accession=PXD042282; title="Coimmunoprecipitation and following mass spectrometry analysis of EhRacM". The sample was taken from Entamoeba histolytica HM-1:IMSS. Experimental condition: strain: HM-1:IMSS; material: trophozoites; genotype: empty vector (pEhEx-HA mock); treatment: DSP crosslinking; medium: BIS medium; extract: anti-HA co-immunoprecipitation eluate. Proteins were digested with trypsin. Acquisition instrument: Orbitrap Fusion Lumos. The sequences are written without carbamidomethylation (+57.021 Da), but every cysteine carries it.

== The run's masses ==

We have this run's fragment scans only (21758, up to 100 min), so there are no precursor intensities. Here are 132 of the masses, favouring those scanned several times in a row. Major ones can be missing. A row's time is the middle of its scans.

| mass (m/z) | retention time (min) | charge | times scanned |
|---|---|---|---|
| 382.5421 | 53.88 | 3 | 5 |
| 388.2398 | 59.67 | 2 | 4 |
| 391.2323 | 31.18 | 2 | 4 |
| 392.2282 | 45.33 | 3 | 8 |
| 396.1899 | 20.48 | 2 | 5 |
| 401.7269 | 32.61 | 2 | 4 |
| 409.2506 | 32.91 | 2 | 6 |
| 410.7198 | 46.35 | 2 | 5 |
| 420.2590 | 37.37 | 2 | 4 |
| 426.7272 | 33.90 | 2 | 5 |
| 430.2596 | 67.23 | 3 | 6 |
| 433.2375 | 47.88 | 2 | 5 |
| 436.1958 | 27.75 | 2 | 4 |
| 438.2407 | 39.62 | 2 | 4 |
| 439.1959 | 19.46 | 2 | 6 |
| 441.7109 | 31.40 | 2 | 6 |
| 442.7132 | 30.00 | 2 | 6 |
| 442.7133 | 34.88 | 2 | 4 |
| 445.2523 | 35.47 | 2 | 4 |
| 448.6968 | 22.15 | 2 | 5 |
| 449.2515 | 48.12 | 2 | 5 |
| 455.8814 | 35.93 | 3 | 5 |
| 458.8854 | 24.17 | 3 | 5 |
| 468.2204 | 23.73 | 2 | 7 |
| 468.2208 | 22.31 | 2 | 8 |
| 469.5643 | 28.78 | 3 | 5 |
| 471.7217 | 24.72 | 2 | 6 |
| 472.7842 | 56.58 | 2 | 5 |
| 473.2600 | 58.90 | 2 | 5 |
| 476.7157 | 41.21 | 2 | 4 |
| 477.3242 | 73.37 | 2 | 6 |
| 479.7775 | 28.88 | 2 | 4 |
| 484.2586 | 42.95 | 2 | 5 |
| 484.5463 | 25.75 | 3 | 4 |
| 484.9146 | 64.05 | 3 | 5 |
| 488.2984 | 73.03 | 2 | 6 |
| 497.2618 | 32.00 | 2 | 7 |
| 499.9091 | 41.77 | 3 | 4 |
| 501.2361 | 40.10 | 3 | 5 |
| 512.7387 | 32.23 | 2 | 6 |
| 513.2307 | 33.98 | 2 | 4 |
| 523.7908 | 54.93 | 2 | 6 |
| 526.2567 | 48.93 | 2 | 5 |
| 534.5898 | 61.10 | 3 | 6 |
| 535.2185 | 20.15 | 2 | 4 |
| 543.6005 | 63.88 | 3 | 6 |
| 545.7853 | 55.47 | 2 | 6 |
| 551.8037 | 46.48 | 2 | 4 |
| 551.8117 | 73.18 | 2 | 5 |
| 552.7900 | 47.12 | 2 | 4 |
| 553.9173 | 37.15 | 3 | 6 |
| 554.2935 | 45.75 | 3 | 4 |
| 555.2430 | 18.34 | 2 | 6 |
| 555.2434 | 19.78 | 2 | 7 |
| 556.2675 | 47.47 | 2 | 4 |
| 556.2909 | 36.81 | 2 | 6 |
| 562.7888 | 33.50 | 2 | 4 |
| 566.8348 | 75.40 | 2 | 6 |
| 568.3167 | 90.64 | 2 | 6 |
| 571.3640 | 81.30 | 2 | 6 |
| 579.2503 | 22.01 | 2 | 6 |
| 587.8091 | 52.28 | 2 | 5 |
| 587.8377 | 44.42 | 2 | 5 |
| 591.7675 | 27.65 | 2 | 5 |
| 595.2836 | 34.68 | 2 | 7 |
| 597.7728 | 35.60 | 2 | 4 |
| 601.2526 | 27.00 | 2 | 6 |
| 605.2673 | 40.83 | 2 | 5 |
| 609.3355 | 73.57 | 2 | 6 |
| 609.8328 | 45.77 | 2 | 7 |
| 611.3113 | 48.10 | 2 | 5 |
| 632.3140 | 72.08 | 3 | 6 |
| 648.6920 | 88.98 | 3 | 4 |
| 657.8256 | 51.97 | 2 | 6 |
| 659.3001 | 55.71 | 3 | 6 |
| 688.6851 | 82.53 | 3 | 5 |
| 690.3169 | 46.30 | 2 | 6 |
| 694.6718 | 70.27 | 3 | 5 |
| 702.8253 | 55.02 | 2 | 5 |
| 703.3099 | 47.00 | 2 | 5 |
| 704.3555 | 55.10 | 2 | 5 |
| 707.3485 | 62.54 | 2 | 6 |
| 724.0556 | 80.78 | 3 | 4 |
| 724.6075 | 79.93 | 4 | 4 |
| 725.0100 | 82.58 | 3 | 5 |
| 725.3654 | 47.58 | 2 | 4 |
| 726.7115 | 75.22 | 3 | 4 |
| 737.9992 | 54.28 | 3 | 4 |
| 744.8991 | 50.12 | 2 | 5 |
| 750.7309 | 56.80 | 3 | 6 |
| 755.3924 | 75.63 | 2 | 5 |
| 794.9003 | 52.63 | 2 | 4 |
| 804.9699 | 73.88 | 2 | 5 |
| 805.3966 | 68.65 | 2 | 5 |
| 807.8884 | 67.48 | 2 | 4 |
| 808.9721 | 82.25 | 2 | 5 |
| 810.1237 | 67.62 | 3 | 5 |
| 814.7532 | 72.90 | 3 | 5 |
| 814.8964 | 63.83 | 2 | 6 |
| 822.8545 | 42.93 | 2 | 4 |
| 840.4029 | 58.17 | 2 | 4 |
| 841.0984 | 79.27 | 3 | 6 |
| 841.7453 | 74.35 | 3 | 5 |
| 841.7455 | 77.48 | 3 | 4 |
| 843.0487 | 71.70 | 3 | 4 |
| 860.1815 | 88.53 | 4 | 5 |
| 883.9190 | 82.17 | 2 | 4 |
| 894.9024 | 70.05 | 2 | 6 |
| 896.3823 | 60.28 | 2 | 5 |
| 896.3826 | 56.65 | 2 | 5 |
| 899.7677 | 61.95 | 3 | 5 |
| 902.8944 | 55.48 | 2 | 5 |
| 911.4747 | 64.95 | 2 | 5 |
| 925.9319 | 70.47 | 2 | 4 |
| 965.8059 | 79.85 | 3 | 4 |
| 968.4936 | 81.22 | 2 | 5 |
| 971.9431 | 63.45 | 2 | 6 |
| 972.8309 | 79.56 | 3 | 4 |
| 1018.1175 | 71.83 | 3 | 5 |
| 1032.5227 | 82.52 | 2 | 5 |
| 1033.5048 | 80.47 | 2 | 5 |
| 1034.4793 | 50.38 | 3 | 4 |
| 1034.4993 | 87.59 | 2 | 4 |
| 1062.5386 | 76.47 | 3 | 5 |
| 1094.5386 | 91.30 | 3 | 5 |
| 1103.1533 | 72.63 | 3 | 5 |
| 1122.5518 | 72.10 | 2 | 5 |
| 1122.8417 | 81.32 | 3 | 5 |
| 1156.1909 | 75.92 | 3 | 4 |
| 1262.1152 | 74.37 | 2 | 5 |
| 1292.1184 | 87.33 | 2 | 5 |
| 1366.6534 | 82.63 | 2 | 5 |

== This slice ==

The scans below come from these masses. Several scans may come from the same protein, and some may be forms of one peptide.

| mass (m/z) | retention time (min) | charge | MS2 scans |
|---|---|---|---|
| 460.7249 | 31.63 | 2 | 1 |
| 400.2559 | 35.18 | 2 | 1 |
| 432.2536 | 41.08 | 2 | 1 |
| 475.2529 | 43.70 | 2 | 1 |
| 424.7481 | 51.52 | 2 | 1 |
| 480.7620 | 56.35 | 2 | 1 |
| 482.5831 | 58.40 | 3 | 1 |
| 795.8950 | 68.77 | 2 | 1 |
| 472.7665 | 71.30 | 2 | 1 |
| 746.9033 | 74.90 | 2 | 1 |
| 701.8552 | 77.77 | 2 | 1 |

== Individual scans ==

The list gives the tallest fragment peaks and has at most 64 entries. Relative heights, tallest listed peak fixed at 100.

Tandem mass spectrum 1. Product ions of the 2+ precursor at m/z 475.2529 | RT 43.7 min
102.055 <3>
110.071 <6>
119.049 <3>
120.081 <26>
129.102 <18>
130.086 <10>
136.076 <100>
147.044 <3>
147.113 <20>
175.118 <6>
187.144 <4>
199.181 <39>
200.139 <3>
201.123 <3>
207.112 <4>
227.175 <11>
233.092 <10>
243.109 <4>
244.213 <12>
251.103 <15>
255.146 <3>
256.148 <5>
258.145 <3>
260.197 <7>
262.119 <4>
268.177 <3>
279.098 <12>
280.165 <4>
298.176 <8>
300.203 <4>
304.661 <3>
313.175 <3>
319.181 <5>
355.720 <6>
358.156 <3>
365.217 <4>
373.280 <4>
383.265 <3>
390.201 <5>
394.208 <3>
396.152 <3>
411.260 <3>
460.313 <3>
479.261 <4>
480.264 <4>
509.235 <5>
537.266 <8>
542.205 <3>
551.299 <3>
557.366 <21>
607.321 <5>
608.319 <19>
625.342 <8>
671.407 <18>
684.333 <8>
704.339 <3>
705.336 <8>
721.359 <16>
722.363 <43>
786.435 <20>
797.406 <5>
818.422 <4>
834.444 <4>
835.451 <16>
ID: YDNPSLLK
P(correct): 0.99
What each peak is: 129.102 = y1-H2O | 130.086 = y1-NH3 | 136.076 = imm Y | 147.113 = y1 | 251.103 = a2 | 260.197 = y2 | 279.098 = b2 | 280.165 = PSL-H2O internal | 298.176 = PSL internal | 373.280 = y3 | 411.260 = PSLL internal | 460.313 = y4 | 557.366 = y5 | 671.407 = y6 | 786.435 = y7
Probably co-isolated: ILNGANFAK, charge 2, m/z 474.27; its peaks: 227.175 = b2 | 365.217 = y3 | 479.261 = y4 | 607.321 = y6 | 721.359 = y7 | 834.444 = y8

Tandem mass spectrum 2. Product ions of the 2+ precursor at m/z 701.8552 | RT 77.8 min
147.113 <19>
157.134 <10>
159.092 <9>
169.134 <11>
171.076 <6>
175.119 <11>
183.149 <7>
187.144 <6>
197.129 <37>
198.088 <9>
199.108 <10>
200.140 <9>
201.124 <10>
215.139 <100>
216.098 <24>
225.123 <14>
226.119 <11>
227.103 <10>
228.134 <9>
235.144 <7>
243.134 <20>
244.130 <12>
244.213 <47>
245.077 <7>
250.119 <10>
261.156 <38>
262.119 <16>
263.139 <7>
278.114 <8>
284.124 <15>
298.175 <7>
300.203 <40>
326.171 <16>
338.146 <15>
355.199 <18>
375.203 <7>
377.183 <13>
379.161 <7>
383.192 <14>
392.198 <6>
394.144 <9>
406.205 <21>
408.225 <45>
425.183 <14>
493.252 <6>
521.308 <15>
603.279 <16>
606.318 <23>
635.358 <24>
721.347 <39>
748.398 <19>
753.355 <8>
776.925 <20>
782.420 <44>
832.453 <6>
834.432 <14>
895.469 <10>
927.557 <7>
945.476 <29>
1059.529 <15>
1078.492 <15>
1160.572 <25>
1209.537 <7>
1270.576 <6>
ID: ELTNYFNIFNK
P(correct): 0.99
What each peak is: 147.113 = y1 | 215.139 = a2 | 225.123 = b2-H2O | 243.134 = b2 | 244.130 = y2-NH3 | 261.156 = y2 | 326.171 = b3-H2O | 375.203 = FNI internal | 379.161 = TNY internal | 408.225 = y3 | 425.183 = NYF internal | 521.308 = y4 | 603.279 = b5-H2O | 635.358 = y5 | 782.420 = y6 | 945.476 = y7 | 1059.529 = y8 | 1160.572 = y9
Probably co-isolated: EHAPSIIFMDEIDSIGSSR, charge 3, m/z 702.01; its peaks: 175.119 = y1 | 338.146 = b3 | 406.205 = y4 | 606.318 = y6 | 721.347 = y7 | 748.398 = b7 | 834.432 = y8 | 895.469 = b8 | 1209.537 = y11 | 1270.576 = b11

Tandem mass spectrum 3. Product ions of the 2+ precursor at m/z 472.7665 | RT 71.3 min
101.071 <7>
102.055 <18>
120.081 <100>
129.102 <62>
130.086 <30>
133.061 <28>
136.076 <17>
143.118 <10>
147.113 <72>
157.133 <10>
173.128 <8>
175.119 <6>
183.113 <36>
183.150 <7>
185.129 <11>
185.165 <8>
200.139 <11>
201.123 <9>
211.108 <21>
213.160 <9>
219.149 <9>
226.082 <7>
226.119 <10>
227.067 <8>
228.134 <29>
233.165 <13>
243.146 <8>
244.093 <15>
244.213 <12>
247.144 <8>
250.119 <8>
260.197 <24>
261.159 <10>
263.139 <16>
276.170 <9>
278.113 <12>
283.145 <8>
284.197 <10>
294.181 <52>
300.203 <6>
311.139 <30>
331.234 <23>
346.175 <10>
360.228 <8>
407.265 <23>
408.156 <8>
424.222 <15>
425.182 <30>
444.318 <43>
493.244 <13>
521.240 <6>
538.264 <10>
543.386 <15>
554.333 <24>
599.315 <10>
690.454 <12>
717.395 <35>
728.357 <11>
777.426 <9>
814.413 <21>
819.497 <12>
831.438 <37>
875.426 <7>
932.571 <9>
ID: LNYFLFK
P(correct): 0.99
What each peak is: 120.081 = imm F | 129.102 = y1-H2O | 130.086 = y1-NH3 | 136.076 = imm Y | 147.113 = y1 | 200.139 = a2 | 211.108 = b2-NH3 | 228.134 = b2 | 233.165 = FL-CO internal | 250.119 = NY-CO internal | 261.159 = FL internal | 276.170 = y2-H2O | 278.113 = NY internal | 283.145 = YF-CO internal | 294.181 = y2 | 311.139 = YF internal | 407.265 = y3 | 424.222 = YFL internal | 425.182 = NYF internal | 521.240 = b4-NH3 | 538.264 = b4 | 554.333 = y4 | 717.395 = y5 | 814.413 = y6-NH3 | 831.438 = y6
Probably co-isolated: DQNKLEFVLALK, charge 3, m/z 473.27; its peaks: 244.093 = b2 | 260.197 = y2 | 331.234 = y3 | 444.318 = y4 | 543.386 = y5 | 599.315 = b5 | 690.454 = y6 | 728.357 = b6 | 819.497 = y7 | 875.426 = b7

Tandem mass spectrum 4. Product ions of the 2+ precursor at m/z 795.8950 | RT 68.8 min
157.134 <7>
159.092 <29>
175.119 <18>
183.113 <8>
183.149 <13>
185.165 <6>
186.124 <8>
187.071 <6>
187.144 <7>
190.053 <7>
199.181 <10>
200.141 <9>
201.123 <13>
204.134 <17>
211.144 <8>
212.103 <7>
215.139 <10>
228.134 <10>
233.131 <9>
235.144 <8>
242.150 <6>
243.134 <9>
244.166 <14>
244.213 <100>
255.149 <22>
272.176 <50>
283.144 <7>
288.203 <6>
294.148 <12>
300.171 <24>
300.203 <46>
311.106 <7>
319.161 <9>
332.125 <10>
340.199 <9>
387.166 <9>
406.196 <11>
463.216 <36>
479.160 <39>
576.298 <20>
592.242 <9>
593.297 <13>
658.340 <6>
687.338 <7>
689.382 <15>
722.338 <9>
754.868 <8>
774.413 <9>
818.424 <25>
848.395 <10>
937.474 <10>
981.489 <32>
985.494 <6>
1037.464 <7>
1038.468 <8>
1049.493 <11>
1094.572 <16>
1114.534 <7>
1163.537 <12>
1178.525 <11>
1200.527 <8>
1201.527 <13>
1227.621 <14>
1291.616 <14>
ID: WLLENNVEGLEM[Oxidation]K
P(correct): 0.99
What each peak is: 159.092 = imm W | 272.176 = a2 | 294.148 = y2 | 300.171 = b2 | 593.297 = y5 | 658.340 = y6-CH4SO | 722.338 = y6 | 985.494 = y9-CH4SO | 1049.493 = y9 | 1114.534 = y10-CH4SO | 1178.525 = y10 | 1227.621 = y11-CH4SO | 1291.616 = y11

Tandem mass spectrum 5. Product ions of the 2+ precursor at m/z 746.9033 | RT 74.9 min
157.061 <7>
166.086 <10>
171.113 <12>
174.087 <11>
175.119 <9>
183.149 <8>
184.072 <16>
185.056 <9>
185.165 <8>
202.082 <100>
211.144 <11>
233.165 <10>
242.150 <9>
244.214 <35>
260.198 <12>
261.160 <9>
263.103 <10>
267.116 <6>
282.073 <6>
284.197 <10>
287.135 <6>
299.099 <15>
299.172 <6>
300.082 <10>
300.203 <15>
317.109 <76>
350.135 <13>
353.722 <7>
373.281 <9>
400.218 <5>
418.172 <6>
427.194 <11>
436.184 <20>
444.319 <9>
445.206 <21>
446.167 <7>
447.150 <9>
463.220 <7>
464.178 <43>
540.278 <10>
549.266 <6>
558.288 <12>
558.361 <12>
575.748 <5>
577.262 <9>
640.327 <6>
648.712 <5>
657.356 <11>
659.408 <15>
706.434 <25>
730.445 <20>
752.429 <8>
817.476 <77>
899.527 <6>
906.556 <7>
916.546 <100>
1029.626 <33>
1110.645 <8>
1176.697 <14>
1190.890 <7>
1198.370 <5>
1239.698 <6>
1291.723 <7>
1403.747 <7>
ID: NSDFIVSATNALIK
P(correct): 0.99
What each peak is: 174.087 = a2 | 184.072 = b2-H2O | 185.056 = b2-NH3 | 202.082 = b2 | 233.165 = FI-CO internal | 260.198 = y2 | 261.160 = FI internal | 263.103 = DF internal | 287.135 = ATN internal | 299.099 = b3-H2O | 299.172 = NAL internal | 300.082 = b3-NH3 | 317.109 = b3 | 350.135 = SDF internal | 373.281 = y3 | 400.218 = TNAL internal | 436.184 = a4 | 444.319 = y4 | 446.167 = b4-H2O | 447.150 = b4-NH3 | 463.220 = SDFI internal | 464.178 = b4 | 549.266 = a5 | 558.361 = y5 | 577.262 = b5 | 659.408 = y6 | 730.445 = y7 | 817.476 = y8 | 899.527 = y9-NH3 | 916.546 = y9 | 1029.626 = y10 | 1176.697 = y11 | 1291.723 = y12

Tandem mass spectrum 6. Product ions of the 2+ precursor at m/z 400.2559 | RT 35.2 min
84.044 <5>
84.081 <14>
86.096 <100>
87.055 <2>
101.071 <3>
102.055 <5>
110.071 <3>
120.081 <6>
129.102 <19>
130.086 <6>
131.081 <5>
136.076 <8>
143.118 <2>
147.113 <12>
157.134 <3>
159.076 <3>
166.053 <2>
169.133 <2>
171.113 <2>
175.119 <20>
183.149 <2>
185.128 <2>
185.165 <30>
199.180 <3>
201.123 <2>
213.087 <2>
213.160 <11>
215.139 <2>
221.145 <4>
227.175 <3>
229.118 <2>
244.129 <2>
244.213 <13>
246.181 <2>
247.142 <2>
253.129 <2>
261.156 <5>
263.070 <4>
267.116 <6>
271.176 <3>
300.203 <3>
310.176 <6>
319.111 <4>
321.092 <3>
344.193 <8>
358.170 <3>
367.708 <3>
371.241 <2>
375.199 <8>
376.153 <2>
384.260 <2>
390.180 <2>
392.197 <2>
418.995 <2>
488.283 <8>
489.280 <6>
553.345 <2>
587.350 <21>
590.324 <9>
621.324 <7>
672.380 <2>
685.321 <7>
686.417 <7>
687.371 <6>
ID: IVVLNNK
P(correct): 0.99
What each peak is: 84.081 = imm K-NH3 | 86.096 = imm L/I | 87.055 = imm N | 129.102 = y1-H2O | 130.086 = y1-NH3 | 147.113 = y1 | 185.165 = a2 | 213.160 = b2 | 244.129 = y2-NH3 | 261.156 = y2 | 358.170 = y3-NH3 | 375.199 = y3 | 488.283 = y4 | 587.350 = y5 | 686.417 = y6

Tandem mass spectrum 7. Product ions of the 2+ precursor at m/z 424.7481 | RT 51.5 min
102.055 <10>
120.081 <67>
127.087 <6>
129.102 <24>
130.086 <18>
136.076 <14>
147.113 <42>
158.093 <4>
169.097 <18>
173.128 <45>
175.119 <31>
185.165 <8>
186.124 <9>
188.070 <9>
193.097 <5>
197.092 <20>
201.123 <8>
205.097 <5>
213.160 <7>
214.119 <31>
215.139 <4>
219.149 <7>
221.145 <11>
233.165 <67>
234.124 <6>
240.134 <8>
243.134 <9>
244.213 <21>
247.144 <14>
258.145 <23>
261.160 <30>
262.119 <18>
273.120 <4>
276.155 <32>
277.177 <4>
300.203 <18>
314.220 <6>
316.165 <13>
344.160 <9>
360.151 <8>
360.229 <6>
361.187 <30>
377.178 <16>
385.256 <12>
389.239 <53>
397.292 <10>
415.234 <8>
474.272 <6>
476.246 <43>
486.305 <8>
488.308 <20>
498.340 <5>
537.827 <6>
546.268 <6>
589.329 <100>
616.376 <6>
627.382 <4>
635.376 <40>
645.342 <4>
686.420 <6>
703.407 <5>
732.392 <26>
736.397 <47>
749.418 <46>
ID: VNFVLEK
P(correct): 0.99
What each peak is: 102.055 = imm E | 120.081 = imm F | 129.102 = y1-H2O | 130.086 = y1-NH3 | 147.113 = y1 | 186.124 = a2 | 197.092 = b2-NH3 | 214.119 = b2 | 258.145 = y2-H2O | 276.155 = y2 | 344.160 = b3-NH3 | 360.229 = FVL internal | 361.187 = b3 | 389.239 = y3 | 474.272 = NFVL internal | 488.308 = y4 | 635.376 = y5 | 732.392 = y6-NH3 | 749.418 = y6

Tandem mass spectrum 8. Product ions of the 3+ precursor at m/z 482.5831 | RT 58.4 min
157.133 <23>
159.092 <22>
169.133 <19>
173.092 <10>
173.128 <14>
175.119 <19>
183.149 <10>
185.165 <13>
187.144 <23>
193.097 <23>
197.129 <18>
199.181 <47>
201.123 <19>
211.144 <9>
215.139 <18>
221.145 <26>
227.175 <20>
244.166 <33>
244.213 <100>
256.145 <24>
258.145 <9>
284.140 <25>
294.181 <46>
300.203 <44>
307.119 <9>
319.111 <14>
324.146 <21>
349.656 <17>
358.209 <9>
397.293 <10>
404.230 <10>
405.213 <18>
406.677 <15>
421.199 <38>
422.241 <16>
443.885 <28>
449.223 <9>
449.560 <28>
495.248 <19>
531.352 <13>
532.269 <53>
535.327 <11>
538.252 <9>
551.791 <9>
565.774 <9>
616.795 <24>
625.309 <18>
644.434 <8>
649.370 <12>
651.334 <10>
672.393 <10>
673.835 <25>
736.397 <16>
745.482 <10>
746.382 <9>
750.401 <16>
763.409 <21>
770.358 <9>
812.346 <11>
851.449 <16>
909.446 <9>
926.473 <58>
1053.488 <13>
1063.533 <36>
ID: VPWHYNNLQFK
P(correct): 0.99
What each peak is: 159.092 = imm W | 169.133 = a2 | 197.129 = b2 | 294.181 = y2 | 404.230 = y3-H2O | 405.213 = y3-NH3 | 421.199 = PWH internal | 422.241 = y3 | 449.560 = y10+++ | 532.269 = y8++ | 535.327 = y4 | 616.795 = y9-NH3++ | 625.309 = y9++ | 649.370 = y5 | 673.835 = y10++ | 746.382 = y6-NH3 | 763.409 = y6 | 812.346 = PWHYNN internal | 909.446 = y7-NH3 | 926.473 = y7 | 1063.533 = y8

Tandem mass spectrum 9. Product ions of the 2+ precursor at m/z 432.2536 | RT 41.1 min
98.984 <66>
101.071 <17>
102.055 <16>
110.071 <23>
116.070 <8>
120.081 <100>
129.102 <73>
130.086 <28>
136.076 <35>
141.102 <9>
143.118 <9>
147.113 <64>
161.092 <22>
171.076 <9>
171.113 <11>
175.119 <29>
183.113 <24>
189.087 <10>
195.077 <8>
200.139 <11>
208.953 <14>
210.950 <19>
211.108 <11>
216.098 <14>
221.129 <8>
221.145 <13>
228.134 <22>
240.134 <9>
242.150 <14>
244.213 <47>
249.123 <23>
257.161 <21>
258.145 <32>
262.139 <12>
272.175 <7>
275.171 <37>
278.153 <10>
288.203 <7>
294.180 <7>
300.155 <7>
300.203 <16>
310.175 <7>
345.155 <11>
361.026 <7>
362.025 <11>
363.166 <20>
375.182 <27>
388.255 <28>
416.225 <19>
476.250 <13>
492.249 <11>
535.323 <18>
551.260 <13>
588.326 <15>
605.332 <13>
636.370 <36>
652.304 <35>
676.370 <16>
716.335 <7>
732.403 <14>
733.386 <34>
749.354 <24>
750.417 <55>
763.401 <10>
ID: INTFIQK
P(correct): 0.99
What each peak is: 101.071 = imm Q | 120.081 = imm F | 129.102 = y1-H2O | 130.086 = y1-NH3 | 147.113 = y1 | 200.139 = a2 | 211.108 = b2-NH3 | 228.134 = b2 | 257.161 = y2-H2O | 258.145 = y2-NH3 | 275.171 = y2 | 310.175 = y5-NH3++ | 345.155 = NTF-H2O internal | 363.166 = NTF internal | 388.255 = y3 | 476.250 = b4 | 535.323 = y4 | 636.370 = y5 | 732.403 = y6-H2O | 733.386 = y6-NH3 | 750.417 = y6

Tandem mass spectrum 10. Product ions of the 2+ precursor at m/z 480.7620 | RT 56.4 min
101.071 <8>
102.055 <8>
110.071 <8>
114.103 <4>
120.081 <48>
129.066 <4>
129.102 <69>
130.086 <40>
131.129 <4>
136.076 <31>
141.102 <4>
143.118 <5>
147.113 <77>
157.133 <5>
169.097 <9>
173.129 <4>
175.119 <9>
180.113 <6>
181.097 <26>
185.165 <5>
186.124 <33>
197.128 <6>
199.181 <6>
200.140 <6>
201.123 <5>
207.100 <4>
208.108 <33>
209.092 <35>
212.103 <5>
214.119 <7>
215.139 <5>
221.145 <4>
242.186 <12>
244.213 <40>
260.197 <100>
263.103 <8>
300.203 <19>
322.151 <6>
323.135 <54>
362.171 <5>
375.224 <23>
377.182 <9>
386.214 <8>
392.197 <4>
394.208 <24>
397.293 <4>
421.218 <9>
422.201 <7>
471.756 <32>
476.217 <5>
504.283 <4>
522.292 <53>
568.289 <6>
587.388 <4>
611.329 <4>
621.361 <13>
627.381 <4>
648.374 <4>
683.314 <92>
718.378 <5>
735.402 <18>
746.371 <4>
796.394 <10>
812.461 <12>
ID: QPNVFDLK
P(correct): 0.99
What each peak is: 101.071 = a1 | 120.081 = imm F | 129.102 = y1-H2O | 130.086 = y1-NH3 | 147.113 = y1 | 186.124 = NV-CO internal | 208.108 = b2-H2O | 209.092 = b2-NH3 | 212.103 = PN internal | 214.119 = NV internal | 242.186 = y2-H2O | 260.197 = y2 | 263.103 = FD internal | 322.151 = b3-H2O | 323.135 = b3-NH3 | 362.171 = VFD internal | 375.224 = y3 | 421.218 = b4-H2O | 422.201 = b4-NH3 | 471.756 = precursor-H2O++ | 476.217 = NVFD internal | 504.283 = y4-H2O | 522.292 = y4 | 568.289 = b5-H2O | 621.361 = y5 | 683.314 = b6-H2O | 718.378 = y6-NH3 | 735.402 = y6 | 796.394 = b7-H2O

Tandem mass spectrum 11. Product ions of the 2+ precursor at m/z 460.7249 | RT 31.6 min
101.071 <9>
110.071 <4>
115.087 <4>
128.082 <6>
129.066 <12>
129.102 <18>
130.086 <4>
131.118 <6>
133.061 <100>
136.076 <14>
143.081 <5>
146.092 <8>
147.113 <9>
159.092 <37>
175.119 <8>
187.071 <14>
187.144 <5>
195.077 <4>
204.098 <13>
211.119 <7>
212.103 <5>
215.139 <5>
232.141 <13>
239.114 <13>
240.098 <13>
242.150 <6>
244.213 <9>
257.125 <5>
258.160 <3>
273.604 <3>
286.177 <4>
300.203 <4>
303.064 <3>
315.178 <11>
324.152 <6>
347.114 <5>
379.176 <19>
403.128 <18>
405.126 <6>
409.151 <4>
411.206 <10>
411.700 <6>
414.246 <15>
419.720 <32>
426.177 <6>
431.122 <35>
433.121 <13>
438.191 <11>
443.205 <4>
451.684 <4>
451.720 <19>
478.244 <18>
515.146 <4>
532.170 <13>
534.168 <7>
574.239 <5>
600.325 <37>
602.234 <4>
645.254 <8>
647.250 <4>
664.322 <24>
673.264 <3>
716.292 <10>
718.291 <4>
ID: QQWVM[Oxidation]GR
P(correct): 0.99
What each peak is: 101.071 = a1 | 159.092 = imm W | 175.119 = y1 | 232.141 = y2 | 239.114 = b2-H2O | 240.098 = b2-NH3 | 257.125 = b2 | 315.178 = y3-CH4SO | 324.152 = y5-NH3++ | 379.176 = y3 | 414.246 = y4-CH4SO | 426.177 = b3-NH3 | 443.205 = b3 | 451.720 = precursor-H2O++ | 478.244 = y4 | 600.325 = y5-CH4SO | 664.322 = y5

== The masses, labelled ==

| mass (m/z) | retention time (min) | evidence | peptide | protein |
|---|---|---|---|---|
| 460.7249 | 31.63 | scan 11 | QQWVM[Oxidation]GR | Signal recognition particle 19 kDa protein, putative (C4M2Q0) |
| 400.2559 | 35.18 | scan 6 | IVVLNNK | Nucleolar complex protein 2 homolog, putative (C4M9H6) |
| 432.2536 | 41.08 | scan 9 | INTFIQK | Nucleolar complex protein 2 homolog, putative (C4M9H6) |
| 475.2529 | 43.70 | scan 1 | YDNPSLLK | Uncharacterized protein (C4LWB6) |
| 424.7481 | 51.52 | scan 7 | VNFVLEK | Signal recognition particle 19 kDa protein, putative (C4M2Q0) |
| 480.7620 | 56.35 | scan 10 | QPNVFDLK | Signal recognition particle 19 kDa protein, putative (C4M2Q0) |
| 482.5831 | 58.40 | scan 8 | VPWHYNNLQFK | Uncharacterized protein (C4LWB6) |
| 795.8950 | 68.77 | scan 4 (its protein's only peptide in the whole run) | WLLENNVEGLEM[Oxidation]K | HECT-type E3 ubiquitin transferase (C4LZ66) (rests on one peptide) |
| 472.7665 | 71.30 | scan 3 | LNYFLFK | Uncharacterized protein (C4LWB6) |
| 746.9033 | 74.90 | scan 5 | NSDFIVSATNALIK | Nucleolar complex protein 2 homolog, putative (C4M9H6) |
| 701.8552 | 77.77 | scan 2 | ELTNYFNIFNK | Nucleolar complex protein 2 homolog, putative (C4M9H6) |

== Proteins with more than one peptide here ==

- Scans 1, 3 and 8: 3 peptides of Uncharacterized protein (EHI_155650, C4LWB6). These scans cover residues 57-67, 95-102 and 375-381 of its 507 residues.
- Scans 2, 5, 6 and 9: 4 peptides of Nucleolar complex protein 2 homolog, putative (EHI_105790, C4M9H6). These scans cover residues 416-440 and 464-477 of its 508 residues.
- Scans 7, 10 and 11: 3 peptides of Signal recognition particle 19 kDa protein, putative (EHI_006160, C4M2Q0). These scans cover residues 40-47, 55-61 and 67-73 of its 122 residues.